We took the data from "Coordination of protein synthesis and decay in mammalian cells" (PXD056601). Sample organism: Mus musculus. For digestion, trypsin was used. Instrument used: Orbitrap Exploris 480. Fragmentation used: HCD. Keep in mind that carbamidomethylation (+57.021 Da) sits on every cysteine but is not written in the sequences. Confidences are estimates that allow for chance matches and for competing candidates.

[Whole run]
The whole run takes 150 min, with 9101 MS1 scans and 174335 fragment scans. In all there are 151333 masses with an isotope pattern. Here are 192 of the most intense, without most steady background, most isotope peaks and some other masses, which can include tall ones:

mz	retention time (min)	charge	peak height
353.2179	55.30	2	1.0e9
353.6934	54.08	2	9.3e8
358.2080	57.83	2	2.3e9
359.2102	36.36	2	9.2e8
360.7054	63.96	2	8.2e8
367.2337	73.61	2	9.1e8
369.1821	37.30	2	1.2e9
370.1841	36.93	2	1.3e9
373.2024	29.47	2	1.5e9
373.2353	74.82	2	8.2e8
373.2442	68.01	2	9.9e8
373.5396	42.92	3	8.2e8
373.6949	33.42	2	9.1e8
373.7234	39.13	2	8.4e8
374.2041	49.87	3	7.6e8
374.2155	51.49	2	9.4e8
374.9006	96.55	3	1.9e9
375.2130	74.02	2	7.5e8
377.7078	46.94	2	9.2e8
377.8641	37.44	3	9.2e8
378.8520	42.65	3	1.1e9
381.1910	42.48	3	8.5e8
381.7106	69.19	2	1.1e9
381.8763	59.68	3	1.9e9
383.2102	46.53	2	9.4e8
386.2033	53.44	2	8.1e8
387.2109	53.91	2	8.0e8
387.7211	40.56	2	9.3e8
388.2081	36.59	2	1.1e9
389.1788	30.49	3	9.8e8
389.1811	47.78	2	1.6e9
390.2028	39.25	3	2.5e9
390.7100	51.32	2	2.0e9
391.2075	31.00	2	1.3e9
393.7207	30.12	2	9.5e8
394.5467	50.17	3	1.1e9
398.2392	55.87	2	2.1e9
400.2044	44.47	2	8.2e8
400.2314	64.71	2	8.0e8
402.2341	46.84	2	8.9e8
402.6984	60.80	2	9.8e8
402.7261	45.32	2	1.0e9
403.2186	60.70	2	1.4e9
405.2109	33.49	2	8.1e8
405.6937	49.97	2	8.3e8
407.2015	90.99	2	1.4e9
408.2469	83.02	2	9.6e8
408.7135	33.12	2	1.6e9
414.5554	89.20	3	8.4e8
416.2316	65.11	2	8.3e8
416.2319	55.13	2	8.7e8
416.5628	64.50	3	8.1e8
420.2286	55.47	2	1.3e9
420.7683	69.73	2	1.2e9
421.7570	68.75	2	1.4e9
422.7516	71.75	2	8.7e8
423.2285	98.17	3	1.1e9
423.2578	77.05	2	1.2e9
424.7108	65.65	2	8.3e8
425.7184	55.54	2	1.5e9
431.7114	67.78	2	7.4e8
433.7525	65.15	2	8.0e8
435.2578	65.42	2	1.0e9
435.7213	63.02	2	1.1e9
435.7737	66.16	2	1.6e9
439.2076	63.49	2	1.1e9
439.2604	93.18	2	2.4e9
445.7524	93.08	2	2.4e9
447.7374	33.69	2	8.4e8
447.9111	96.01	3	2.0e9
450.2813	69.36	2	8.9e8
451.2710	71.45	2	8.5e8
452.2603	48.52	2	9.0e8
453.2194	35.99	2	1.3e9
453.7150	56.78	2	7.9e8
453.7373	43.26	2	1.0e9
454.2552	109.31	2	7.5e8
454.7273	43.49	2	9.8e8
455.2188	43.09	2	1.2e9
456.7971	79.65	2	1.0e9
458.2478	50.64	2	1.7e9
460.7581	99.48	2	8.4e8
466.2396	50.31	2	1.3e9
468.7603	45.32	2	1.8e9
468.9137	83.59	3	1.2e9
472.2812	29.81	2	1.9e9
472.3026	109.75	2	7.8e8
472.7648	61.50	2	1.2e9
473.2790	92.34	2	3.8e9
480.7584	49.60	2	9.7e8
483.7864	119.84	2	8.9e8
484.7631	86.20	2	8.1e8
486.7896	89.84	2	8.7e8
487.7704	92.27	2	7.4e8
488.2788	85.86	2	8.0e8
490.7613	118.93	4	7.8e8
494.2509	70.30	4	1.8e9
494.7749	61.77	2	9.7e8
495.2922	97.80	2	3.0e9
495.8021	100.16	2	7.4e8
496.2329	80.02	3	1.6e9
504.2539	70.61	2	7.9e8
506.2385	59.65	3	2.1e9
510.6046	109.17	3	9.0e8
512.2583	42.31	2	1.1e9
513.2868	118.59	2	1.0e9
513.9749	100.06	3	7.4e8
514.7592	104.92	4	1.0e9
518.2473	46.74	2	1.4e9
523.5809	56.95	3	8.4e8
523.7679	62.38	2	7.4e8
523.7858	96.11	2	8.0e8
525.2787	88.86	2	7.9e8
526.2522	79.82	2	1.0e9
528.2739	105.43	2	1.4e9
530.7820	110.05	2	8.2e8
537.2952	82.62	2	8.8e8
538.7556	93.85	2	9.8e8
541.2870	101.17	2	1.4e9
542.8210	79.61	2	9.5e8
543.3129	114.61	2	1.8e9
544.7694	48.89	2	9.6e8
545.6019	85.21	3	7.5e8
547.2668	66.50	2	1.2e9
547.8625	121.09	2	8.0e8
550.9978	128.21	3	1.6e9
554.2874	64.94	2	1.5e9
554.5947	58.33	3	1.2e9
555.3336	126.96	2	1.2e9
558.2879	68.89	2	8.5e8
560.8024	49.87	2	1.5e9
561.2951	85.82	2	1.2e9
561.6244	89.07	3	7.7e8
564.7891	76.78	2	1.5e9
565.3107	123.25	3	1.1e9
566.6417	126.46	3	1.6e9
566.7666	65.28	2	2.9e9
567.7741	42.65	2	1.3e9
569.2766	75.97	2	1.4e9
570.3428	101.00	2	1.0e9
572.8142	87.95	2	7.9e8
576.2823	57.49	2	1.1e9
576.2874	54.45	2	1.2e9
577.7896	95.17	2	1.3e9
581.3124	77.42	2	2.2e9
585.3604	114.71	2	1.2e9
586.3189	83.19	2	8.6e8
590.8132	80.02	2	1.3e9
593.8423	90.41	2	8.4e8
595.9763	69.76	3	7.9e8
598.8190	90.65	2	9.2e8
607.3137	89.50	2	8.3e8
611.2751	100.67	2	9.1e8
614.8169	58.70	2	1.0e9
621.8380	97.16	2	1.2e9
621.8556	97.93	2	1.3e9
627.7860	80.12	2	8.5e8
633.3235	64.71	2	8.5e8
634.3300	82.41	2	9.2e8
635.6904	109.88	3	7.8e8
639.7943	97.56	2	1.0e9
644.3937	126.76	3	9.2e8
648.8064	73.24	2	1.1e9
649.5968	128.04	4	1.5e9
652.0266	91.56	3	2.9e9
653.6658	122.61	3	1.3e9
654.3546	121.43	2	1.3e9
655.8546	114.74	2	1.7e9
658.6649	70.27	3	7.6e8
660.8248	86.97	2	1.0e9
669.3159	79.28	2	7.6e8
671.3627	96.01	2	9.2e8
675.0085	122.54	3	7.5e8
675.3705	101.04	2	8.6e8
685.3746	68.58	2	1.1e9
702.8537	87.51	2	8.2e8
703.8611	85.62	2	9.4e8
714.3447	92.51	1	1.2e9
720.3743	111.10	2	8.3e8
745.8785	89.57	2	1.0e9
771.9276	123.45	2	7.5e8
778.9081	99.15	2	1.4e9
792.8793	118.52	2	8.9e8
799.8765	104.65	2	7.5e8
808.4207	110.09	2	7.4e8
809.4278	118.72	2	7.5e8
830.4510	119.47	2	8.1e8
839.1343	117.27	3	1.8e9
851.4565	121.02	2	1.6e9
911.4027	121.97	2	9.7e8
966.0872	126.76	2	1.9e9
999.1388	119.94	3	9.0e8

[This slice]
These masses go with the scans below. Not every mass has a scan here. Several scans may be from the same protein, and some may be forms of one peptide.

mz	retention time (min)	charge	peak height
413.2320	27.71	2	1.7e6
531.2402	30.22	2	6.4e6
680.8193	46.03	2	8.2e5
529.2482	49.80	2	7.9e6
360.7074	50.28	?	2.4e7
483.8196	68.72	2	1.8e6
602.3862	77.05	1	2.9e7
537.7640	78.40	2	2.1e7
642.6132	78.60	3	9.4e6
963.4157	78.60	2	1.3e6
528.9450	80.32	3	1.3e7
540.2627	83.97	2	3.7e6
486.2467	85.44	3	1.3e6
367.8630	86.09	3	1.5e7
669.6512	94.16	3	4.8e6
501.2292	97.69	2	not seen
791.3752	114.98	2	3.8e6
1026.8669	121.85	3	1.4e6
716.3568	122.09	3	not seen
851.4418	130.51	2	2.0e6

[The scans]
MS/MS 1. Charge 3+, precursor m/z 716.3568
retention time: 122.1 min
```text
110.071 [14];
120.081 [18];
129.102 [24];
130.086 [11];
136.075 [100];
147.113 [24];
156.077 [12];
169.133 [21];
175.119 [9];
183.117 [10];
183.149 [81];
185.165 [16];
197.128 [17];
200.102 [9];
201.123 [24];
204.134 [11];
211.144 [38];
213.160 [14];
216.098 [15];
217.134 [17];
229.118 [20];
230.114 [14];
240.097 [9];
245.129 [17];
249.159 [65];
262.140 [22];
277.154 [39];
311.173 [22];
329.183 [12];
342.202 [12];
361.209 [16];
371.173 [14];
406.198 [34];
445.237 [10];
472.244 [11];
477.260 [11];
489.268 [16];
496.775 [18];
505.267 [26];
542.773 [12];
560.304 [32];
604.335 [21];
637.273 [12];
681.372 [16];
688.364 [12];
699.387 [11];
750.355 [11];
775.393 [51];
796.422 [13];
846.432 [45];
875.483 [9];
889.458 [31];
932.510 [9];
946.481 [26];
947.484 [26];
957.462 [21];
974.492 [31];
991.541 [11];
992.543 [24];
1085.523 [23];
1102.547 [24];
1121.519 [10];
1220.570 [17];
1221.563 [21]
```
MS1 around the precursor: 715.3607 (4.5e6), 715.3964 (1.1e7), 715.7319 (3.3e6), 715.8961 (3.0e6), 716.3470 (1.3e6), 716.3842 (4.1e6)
Best candidate: unknown

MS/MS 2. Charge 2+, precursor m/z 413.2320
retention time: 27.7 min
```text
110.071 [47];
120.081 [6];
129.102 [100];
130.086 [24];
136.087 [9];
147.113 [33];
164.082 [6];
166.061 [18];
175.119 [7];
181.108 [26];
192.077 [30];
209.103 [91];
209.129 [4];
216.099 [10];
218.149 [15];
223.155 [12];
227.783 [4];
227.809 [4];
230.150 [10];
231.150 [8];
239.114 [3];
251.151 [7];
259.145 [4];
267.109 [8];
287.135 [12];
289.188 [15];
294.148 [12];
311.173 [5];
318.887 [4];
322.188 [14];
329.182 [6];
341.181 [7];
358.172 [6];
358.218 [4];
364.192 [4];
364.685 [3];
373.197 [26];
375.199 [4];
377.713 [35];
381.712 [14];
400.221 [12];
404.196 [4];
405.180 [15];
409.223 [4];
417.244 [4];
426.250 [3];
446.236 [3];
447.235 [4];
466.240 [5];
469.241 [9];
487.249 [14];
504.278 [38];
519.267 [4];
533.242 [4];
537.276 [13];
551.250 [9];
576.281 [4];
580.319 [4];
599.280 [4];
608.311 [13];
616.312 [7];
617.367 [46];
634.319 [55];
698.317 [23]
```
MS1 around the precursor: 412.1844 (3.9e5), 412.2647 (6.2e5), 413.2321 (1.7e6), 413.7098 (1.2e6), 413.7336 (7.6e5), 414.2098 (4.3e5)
Best candidate: AHISQAAK [0.99]
Source protein: Exosome complex component 10 (Exosc10, P56960)
Peak identities: 110.071: imm. H | 129.102: y1-H2O | 130.086: y1-NH3 | 147.113: y1 | 181.108: a2 | 209.103: b2 | 209.129: y4^2+ | 216.099: SQ internal | 218.149: y2 | 223.155: HI-CO internal | 251.151: HI internal | 287.135: SQA internal | 289.188: y3 | 311.173: ISQ-H2O internal | 322.188: b3 | 329.182: ISQ internal | 358.172: SQAA internal | 377.713: y7^2+ | 400.221: y4-NH3 | 409.223: b4 | 417.244: y4 | 466.240: HISQ internal | 487.249: y5-NH3 | 504.278: y5 | 519.267: b5-H2O | 537.276: b5 | 580.319: a6 | 608.311: b6 | 617.367: y6

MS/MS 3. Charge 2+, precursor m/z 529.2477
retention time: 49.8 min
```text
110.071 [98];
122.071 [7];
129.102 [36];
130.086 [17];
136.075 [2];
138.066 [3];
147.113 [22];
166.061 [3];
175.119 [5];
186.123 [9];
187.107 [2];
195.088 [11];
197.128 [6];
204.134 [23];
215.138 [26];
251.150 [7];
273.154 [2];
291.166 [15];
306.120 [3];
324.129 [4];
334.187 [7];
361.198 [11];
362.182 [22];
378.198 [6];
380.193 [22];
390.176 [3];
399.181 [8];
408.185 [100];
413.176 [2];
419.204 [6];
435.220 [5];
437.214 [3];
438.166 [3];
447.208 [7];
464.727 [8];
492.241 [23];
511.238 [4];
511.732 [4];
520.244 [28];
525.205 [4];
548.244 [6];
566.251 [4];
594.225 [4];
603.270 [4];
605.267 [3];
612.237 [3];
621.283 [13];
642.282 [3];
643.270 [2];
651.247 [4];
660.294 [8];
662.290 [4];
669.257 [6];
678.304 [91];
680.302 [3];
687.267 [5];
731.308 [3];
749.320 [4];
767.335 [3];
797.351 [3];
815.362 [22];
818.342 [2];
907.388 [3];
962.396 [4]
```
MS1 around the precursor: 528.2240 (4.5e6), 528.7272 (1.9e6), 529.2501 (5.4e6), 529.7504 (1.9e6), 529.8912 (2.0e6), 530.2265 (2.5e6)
Best candidate: ELHGEGGSSGK [0.99]
Source protein: Small ribosomal subunit protein eS1 (Rps3a, P97351)
Peak identities: 110.071: imm. H | 129.102: y1-H2O | 130.086: y1-NH3 | 147.113: y1 | 186.123: y2-H2O | 187.107: y2-NH3 | 195.088: HG internal | 204.134: y2 | 215.138: a2 | 251.150: LH internal | 273.154: y3-H2O | 291.166: y3 | 306.120: HGE-H2O internal | 324.129: HGE internal | 362.182: b3-H2O | 378.198: y4 | 380.193: b3 | 399.181: y9-H2O^2+ | 408.185: y9^2+ | 419.204: b4-H2O | 435.220: y5 | 437.214: b4 | 464.727: y10^2+ | 492.241: y6 | 520.244: precursor-H2O^2+ | 548.244: b5-H2O | 566.251: b5 | 603.270: y7-H2O | 605.267: b6-H2O | 621.283: y7 | 660.294: y8-H2O | 662.290: b7-H2O | 678.304: y8 | 680.302: b7 | 749.320: b8-H2O | 767.335: b8 | 797.351: y9-H2O | 815.362: y9

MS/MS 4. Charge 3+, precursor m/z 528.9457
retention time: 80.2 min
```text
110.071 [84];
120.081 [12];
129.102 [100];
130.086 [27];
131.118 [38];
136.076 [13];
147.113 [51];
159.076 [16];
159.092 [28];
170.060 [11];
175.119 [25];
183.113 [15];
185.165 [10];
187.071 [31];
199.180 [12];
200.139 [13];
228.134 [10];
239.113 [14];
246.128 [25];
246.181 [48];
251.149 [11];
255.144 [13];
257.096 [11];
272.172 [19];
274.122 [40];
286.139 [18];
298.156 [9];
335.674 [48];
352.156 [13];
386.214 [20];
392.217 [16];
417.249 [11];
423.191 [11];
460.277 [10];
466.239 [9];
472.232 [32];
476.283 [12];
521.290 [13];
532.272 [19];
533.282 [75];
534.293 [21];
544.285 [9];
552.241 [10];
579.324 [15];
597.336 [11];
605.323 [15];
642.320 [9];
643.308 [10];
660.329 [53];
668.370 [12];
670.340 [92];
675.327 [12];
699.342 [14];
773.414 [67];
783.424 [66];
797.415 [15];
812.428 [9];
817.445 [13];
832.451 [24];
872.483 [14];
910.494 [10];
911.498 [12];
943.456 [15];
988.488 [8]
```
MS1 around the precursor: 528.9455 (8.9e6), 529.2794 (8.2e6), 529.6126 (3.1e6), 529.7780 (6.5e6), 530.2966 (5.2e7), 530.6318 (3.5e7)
Best candidate: KWQTMIEAHVDVK [0.98]
Source protein: Small ribosomal subunit protein eS1 (Rps3a, P97351)
Peak identities: 110.071: imm. H | 129.102: y1-H2O | 130.086: y1-NH3 | 147.113: y1 | 159.092: imm. W | 246.181: y2 | 298.156: b2-NH3 | 460.277: y4 | 544.285: b4 | 579.324: y5-H2O | 597.336: y5 | 668.370: y6 | 675.327: b5 | 797.415: y7 | 910.494: y8 | 988.488: b8

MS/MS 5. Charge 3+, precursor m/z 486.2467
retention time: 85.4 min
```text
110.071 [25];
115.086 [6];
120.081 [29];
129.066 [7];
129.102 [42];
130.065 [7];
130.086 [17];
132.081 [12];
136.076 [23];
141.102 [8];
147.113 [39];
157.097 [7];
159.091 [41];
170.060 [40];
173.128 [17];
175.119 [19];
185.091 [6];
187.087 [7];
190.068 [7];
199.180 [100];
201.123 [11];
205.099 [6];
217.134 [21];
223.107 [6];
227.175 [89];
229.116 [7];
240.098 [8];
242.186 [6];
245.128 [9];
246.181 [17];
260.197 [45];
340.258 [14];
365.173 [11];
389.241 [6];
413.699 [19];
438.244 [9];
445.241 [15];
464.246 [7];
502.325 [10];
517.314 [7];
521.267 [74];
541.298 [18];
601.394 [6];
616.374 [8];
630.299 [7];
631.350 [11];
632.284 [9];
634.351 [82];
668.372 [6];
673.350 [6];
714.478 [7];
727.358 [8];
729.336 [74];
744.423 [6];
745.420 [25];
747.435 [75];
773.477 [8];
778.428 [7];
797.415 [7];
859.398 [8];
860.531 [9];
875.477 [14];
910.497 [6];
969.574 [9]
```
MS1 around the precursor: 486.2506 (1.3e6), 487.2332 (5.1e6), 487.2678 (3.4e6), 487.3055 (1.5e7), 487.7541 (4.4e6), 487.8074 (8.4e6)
Relative to scan 4, this peptide measures about 128.10 Da lighter. Recurring here: scan 4's y1, y2, y6, y7 and y8.
Best candidate: WQTMIEAHVDVK [0.99]
Source protein: Small ribosomal subunit protein eS1 (Rps3a, P97351)
Peak identities: 110.071: imm. H | 129.102: y1-H2O | 130.086: y1-NH3 | 147.113: y1 | 159.091: imm. W | 246.181: y2 | 668.372: y6 | 797.415: y7 | 910.497: y8

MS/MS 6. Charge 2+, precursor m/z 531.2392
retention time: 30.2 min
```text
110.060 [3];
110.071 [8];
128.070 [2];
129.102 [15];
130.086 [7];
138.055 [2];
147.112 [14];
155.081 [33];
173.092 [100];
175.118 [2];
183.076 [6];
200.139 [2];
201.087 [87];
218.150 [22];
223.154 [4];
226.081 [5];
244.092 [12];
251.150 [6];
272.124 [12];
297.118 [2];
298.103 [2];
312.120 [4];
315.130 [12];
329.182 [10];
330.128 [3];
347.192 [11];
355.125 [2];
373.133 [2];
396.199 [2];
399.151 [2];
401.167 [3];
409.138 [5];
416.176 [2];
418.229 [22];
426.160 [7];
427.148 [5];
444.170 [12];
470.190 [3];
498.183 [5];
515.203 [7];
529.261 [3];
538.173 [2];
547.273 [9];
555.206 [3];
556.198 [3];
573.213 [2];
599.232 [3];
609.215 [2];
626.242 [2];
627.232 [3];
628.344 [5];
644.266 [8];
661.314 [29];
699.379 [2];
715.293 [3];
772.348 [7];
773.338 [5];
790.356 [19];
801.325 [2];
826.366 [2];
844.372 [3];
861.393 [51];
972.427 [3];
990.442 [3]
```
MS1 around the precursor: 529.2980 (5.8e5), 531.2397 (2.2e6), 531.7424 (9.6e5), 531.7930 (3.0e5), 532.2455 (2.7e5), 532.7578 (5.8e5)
Best candidate: AEAENEAEAK [0.99]
Source protein: Dual specificity protein phosphatase (Dusp9, Q7TNL7)
Peak identities: 129.102: y1-H2O | 130.086: y1-NH3 | 147.112: y1 | 173.092: a2 | 183.076: b2-H2O | 200.139: y2-H2O | 201.087: b2 | 218.150: y2 | 226.081: EN-H2O internal | 244.092: EN internal | 272.124: b3 | 297.118: AEN-H2O internal | 312.120: EAE-H2O internal | 315.130: AEN internal | 329.182: y3-H2O | 330.128: EAE internal | 347.192: y3 | 355.125: ENE-H2O internal | 373.133: ENE internal | 401.167: b4 | 418.229: y4 | 444.170: EAEN internal | 498.183: b5-NH3 | 529.261: y5-H2O | 547.273: y5 | 626.242: b6-H2O | 661.314: y6 | 715.293: b7 | 772.348: y7-H2O | 790.356: y7 | 844.372: y8-NH3 | 861.393: y8 | 972.427: y9-H2O | 990.442: y9

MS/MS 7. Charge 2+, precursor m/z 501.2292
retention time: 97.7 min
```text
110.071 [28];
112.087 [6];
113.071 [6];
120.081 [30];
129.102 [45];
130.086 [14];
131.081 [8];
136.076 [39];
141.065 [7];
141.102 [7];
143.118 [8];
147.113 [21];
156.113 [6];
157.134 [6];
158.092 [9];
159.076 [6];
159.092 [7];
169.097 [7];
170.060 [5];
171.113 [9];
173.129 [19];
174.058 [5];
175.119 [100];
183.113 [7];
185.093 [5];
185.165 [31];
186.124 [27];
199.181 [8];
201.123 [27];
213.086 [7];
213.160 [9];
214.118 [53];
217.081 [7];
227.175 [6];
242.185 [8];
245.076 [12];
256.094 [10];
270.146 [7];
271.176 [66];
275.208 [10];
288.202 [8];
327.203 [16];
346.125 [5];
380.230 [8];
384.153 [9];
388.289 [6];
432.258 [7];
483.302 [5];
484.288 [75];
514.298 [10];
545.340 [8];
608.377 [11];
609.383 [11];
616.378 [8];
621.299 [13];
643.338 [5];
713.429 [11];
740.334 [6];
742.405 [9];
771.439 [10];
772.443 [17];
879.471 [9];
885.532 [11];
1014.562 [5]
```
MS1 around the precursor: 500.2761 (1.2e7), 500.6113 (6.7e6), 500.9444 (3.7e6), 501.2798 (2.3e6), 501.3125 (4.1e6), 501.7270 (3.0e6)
Best candidate: no peptide assigned

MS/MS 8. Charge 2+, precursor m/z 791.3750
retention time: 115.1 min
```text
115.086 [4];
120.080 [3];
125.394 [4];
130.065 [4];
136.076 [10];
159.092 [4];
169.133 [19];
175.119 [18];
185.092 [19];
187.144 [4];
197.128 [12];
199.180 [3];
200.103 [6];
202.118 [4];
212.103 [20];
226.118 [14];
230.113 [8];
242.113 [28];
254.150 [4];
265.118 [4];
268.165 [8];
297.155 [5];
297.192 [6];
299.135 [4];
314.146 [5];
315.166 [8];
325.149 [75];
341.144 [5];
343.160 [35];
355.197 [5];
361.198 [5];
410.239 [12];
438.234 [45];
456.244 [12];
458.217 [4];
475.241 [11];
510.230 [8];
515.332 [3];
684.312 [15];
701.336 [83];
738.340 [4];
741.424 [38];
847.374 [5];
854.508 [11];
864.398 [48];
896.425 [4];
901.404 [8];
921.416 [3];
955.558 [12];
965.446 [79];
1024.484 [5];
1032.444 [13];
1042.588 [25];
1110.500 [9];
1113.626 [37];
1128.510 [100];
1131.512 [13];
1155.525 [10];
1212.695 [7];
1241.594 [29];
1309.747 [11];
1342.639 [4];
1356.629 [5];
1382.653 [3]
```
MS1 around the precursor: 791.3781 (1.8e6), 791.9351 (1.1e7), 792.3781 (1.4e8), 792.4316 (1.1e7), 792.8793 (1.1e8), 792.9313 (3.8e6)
Best candidate: AQNIMQSFENPFR [0.90]
Source protein: Exosome complex component 10 (Exosc10, P56960)
Peak identities: 120.080: imm. F | 175.119: y1 | 200.103: b2 | 314.146: b3 | 896.425: y7 | 1024.484: y8 | 1032.444: b9-NH3 | 1155.525: y9 | 1382.653: y11
Further peaks fit a co-eluting peptide: WSPVASTLPELVQR [z=2] - 515.332: y4 | 741.424: y6 | 854.508: y7 | 955.558: y8 | 1042.588: y9 | 1113.626: y10 | 1212.695: y11 | 1309.747: y12

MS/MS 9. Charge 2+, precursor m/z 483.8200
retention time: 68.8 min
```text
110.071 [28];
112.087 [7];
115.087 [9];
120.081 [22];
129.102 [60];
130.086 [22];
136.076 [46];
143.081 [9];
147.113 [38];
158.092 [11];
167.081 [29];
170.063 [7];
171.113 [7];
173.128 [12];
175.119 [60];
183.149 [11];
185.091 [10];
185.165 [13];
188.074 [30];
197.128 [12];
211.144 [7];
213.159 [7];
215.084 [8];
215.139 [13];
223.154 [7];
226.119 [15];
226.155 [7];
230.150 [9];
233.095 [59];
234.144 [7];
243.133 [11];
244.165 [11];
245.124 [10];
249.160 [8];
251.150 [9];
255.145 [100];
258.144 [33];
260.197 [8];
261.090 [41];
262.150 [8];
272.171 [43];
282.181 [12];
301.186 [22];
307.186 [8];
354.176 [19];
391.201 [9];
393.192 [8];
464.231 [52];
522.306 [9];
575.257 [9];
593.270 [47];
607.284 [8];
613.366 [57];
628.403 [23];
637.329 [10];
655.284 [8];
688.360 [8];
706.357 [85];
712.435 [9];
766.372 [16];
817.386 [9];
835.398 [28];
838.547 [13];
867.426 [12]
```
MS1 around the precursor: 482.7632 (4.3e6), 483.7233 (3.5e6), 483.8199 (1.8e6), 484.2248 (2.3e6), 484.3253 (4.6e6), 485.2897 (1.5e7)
Best candidate: KPLPLALSK [0.90]
Source protein: Exosome complex component 10 (Exosc10, P56960)
Peak identities: 129.102: y1-H2O | 130.086: y1-NH3 | 147.113: y1 | 226.155: b2 | 234.144: y2 | 628.403: y6 | 838.547: y8
Further peaks fit a co-eluting peptide: MELEAMSR [z=2] - 175.119: y1 | 261.090: b2 | 262.150: y2 | 393.192: y3 | 464.231: y4 | 593.270: y5 | 706.357: y6 | 835.398: y7

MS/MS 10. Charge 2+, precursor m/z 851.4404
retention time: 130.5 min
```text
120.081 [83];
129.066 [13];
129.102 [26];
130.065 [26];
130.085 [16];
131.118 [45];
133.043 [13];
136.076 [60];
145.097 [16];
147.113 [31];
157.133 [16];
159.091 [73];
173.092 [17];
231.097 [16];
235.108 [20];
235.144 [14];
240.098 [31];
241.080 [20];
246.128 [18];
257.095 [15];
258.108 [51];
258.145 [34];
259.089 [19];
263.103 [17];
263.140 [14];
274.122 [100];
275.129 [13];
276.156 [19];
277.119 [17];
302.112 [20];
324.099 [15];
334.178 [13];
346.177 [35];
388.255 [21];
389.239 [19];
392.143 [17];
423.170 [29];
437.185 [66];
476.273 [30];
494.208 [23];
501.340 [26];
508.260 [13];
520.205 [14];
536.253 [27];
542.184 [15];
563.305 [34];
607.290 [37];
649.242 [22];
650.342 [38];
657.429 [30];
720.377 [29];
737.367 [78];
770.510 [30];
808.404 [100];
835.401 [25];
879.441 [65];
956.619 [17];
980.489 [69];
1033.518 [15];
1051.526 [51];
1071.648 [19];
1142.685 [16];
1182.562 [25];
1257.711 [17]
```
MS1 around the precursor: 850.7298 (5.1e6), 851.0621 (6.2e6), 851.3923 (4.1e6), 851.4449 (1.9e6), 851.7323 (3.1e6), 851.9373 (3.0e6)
Best candidate: EEWDADSVLGVLLQK [0.99]
Source protein: Dual specificity protein phosphatase (Dusp9, Q7TNL7)
Peak identities: 129.102: y1-H2O | 130.085: y1-NH3 | 147.113: y1 | 159.091: imm. W | 231.097: a2 | 241.080: b2-H2O | 258.145: y2-NH3 | 259.089: b2 | 388.255: y3 | 501.340: y4 | 542.184: b4-H2O | 657.429: y6 | 770.510: y7 | 956.619: y9 | 1071.648: y10 | 1142.685: y11 | 1257.711: y12
Further peaks fit a co-eluting peptide: LCYVALDFEQEMATAASSSSLEK [z=3] - 274.122: b2 | 276.156: y2 | 389.239: y3 | 437.185: b3 | 476.273: y4 | 536.253: b4 | 563.305: y5 | 607.290: b5 | 720.377: b6 | 737.367: y7 | 808.404: y8 | 835.401: b7 | 879.441: y9 | 980.489: y10 | 1051.526: y11 | 1182.562: y12

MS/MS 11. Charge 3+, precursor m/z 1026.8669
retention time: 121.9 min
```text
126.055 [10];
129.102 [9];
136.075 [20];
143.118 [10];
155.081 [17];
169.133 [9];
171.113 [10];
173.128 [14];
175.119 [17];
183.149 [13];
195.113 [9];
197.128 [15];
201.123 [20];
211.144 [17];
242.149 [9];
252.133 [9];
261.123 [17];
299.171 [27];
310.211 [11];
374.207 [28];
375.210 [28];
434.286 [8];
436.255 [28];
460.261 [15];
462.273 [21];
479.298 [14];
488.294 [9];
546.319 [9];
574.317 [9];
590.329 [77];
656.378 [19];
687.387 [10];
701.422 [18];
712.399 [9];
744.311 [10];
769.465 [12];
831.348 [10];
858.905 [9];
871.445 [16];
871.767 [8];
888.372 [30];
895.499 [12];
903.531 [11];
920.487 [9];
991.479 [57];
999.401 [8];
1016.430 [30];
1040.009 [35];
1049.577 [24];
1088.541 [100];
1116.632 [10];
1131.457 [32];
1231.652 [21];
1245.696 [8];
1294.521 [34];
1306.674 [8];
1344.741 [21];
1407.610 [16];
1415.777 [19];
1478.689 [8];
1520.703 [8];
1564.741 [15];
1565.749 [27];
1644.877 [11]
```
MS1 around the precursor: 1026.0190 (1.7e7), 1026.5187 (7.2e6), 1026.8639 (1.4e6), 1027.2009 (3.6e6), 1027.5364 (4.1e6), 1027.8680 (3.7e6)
Best candidate: SLLPGPPLQPPPPAPVLLYDQGSSGQCHR [0.99]
Source protein: Dual specificity protein phosphatase (Dusp9, Q7TNL7)
Peak identities: 136.075: imm. Y | 155.081: PG internal | 169.133: PV-CO internal | 173.128: a2 | 175.119: y1 | 183.149: LP-CO internal | 195.113: PP internal | 197.128: PV internal | 201.123: b2 | 211.144: LP internal | 242.149: LQ internal | 252.133: PGP internal | 310.211: PVL internal | 436.255: PPLQ internal | 462.273: PGPPL internal | 590.329: PGPPLQ internal | 744.311: y6 | 831.348: y7 | 858.905: y15^2+ | 888.372: y8 | 903.531: b9 | 991.479: y18^2+ | 999.401: y9-NH3 | 1016.430: y9 | 1040.009: y19^2+ | 1088.541: y20^2+ | 1131.457: y10 | 1294.521: y11 | 1344.741: b14-H2O | 1407.610: y12 | 1520.703: y13

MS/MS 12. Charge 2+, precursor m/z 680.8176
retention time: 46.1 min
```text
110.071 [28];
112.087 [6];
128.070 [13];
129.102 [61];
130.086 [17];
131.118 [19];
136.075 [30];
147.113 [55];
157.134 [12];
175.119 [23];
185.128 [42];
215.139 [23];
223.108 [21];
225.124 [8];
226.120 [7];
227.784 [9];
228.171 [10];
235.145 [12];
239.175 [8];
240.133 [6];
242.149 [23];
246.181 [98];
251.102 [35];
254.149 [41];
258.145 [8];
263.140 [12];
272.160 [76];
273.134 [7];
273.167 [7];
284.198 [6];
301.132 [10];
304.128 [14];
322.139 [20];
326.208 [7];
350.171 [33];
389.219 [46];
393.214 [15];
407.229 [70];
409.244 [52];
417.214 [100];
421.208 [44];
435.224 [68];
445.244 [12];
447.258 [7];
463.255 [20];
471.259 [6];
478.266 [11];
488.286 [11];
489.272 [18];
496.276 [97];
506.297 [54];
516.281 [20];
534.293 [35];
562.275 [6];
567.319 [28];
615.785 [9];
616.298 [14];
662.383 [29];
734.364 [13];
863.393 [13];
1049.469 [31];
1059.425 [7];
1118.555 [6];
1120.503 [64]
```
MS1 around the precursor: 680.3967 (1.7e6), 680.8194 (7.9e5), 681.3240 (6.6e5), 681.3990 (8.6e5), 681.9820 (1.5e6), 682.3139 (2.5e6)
Best candidate: unidentified

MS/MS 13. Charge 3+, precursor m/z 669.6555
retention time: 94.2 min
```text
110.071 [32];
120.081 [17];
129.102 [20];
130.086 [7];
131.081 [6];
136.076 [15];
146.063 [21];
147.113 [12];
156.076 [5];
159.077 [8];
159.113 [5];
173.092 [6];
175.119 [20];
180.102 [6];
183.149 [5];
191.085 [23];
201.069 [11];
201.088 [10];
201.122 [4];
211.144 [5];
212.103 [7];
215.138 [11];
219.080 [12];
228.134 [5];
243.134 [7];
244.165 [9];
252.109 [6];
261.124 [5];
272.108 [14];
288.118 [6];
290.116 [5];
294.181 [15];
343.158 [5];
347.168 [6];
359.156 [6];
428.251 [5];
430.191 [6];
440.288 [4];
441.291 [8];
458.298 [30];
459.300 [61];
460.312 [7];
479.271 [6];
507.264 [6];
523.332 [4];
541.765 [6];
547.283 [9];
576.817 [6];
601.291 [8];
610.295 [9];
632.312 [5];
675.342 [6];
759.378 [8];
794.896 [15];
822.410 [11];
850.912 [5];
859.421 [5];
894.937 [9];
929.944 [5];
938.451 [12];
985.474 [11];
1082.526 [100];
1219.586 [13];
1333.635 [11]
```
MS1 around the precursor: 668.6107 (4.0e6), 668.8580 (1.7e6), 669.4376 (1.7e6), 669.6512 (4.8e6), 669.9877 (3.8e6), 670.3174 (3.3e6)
Best candidate: MSAEAALNHPYFQSLGDR [0.90]
Source protein: Cyclin-dependent kinase 18 (Cdk18, Q04899)
Peak identities: 110.071: imm. H | 120.081: imm. F | 131.081: SA-CO internal | 136.076: imm. Y | 159.077: SA internal | 173.092: AE-CO internal | 175.119: y1 | 191.085: a2 | 201.069: b2-H2O | 201.088: AE internal | 201.122: SL internal | 219.080: b2 | 228.134: LN internal | 252.109: NH internal | 261.124: PY internal | 272.108: b3-H2O | 288.118: SAE internal | 290.116: b3 | 343.158: AEAA internal | 347.168: y3 | 359.156: SAEA internal | 541.765: y9^2+ | 547.283: y5 | 601.291: y10-H2O^2+ | 610.295: y10^2+ | 675.342: y6 | 759.378: y13^2+ | 794.896: y14^2+ | 822.410: y7 | 850.912: y15-NH3^2+ | 859.421: y15^2+ | 894.937: y16^2+ | 929.944: y17-NH3^2+ | 938.451: y17^2+ | 985.474: y8 | 1082.526: y9 | 1219.586: y10 | 1333.635: y11

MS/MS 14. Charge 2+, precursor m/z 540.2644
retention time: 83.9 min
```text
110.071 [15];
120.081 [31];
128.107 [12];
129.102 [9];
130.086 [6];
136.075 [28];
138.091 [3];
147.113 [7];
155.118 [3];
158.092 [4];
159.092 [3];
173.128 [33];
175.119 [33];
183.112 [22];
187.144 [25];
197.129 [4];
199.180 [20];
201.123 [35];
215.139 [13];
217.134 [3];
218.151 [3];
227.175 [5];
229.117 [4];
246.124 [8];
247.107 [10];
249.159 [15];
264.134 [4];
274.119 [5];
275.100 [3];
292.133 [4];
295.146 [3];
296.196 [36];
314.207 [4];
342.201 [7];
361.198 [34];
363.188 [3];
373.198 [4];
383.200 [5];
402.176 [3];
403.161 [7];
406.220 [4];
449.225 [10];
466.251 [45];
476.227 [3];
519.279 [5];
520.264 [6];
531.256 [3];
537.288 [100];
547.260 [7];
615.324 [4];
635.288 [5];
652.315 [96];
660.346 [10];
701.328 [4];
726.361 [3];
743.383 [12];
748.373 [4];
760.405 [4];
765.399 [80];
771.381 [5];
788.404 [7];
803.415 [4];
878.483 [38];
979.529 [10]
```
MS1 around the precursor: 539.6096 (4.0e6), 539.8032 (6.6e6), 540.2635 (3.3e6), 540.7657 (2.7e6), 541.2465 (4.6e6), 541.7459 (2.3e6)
Best candidate: QYQLADWR [0.99]
Source protein: Exosome complex component 10 (Exosc10, P56960)
Peak identities: 136.075: imm. Y | 158.092: y1-NH3 | 159.092: imm. W | 175.119: y1 | 264.134: a2 | 274.119: b2-H2O | 275.100: b2-NH3 | 292.133: b2 | 361.198: y2 | 402.176: b3-H2O | 403.161: b3-NH3 | 476.227: y3 | 531.256: precursor-H2O^2+ | 547.260: y4 | 660.346: y5 | 701.328: b6-H2O | 771.381: y6-NH3 | 788.404: y6

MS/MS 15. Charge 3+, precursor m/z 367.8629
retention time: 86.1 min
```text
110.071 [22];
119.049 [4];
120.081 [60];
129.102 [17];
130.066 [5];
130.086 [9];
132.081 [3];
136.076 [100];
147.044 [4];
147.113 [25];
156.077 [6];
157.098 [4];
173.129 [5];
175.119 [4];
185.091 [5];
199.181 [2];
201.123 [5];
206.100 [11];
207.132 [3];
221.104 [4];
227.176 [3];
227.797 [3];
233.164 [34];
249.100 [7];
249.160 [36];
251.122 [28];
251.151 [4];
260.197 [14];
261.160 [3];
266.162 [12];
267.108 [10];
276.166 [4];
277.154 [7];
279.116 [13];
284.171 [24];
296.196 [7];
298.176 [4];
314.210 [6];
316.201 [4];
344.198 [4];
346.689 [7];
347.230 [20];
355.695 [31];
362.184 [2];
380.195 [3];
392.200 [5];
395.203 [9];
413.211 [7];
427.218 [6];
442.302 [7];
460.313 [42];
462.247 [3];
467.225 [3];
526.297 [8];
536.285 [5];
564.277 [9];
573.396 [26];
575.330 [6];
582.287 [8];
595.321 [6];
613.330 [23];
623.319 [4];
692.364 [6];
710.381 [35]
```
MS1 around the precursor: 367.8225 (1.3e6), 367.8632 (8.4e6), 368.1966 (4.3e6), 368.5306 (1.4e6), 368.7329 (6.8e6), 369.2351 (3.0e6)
Best candidate: MFLPSLEHK [0.99]
Source protein: Exosome complex component 10 (Exosc10, P56960)
Peak identities: 110.071: imm. H | 120.081: imm. F | 129.102: y1-H2O | 130.086: y1-NH3 | 147.113: y1 | 251.122: a2 | 266.162: y2-H2O | 279.116: b2 | 284.171: y2 | 298.176: LPS internal | 346.689: y6-H2O^2+ | 355.695: y6^2+ | 362.184: precursor-NH3^3+ | 380.195: LEH internal | 392.200: b3 | 395.203: y3-H2O | 413.211: y3 | 427.218: PSLE internal | 467.225: SLEH internal | 526.297: y4 | 564.277: PSLEH internal | 595.321: y5-H2O | 613.330: y5 | 710.381: y6

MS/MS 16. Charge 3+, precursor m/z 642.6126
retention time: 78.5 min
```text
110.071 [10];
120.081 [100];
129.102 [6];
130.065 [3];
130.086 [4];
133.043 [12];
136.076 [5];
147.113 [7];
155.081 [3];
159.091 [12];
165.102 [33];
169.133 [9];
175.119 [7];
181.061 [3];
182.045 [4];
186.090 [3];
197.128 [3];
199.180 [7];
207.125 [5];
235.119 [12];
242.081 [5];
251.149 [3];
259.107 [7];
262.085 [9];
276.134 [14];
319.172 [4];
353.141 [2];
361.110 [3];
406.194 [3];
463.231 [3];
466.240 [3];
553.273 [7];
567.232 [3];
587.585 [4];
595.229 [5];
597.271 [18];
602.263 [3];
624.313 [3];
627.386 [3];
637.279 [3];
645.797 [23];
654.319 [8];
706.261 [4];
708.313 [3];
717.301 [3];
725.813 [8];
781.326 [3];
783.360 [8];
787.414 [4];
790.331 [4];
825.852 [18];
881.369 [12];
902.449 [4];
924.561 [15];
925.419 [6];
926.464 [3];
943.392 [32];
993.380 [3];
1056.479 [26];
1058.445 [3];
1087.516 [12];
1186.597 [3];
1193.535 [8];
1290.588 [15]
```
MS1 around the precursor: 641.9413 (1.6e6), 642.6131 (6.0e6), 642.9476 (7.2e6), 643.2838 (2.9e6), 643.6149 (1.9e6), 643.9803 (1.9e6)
Best candidate: FQAECPHLCETSFSGR [0.99]
Source protein: Dual specificity protein phosphatase (Dusp9, Q7TNL7)
Peak identities: 110.071: imm. H | 120.081: imm. F | 133.043: imm. C(cam) | 175.119: y1 | 207.125: PH-CO internal | 235.119: PH internal | 251.149: HL internal | 259.107: b2-NH3 | 276.134: b2 | 319.172: y3 | 466.240: y4 | 553.273: y5 | 597.271: y10^2+ | 637.279: y11-NH3^2+ | 645.797: y11^2+ | 654.319: y6 | 717.301: y12-NH3^2+ | 725.813: y12^2+ | 781.326: y13-H2O^2+ | 783.360: y7 | 790.331: y13^2+ | 825.852: y14^2+ | 881.369: y15-NH3^2+ | 943.392: y8 | 1056.479: y9 | 1193.535: y10 | 1290.588: y11

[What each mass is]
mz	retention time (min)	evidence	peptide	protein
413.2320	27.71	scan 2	AHISQAAK	Exosc10
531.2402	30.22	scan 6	AEAENEAEAK	Dusp9
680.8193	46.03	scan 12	no label	-
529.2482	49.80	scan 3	ELHGEGGSSGK	Rps3a
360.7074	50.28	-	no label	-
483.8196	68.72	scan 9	KPLPLALSK	Exosc10
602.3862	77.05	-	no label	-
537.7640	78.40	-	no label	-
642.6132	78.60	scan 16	FQAECPHLCETSFSGR	Dusp9
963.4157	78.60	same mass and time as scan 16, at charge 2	FQAECPHLCETSFSGR	Dusp9
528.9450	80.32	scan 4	KWQTMIEAHVDVK	Rps3a
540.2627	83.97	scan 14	QYQLADWR	Exosc10
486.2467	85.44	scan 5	WQTMIEAHVDVK	Rps3a
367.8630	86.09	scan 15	MFLPSLEHK	Exosc10
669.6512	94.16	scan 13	MSAEAALNHPYFQSLGDR	Cdk18
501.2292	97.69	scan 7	no label	-
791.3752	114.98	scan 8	AQNIMQSFENPFR	Exosc10
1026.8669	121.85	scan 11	SLLPGPPLQPPPPAPVLLYDQGSSGQCHR	Dusp9
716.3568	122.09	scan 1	no label	-
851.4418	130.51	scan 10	EEWDADSVLGVLLQK	Dusp9

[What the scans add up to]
- Scans 2, 8, 9, 14 and 15: 5 peptides of Exosome complex component 10 (Exosc10, P56960). These scans cover residues 210-218, 418-425 and 681-710 of its 887 residues.
- Scans 3, 4 and 5: 3 peptides of Small ribosomal subunit protein eS1 (Rps3a, P97351). These scans cover residues 116-128 and 230-240 of its 264 residues.
- Scans 6, 10, 11 and 16: 4 peptides of Dual specificity protein phosphatase (Dusp9, Q7TNL7). These scans cover residues 63-91, 120-129, 166-180 and 198-213 of its 452 residues.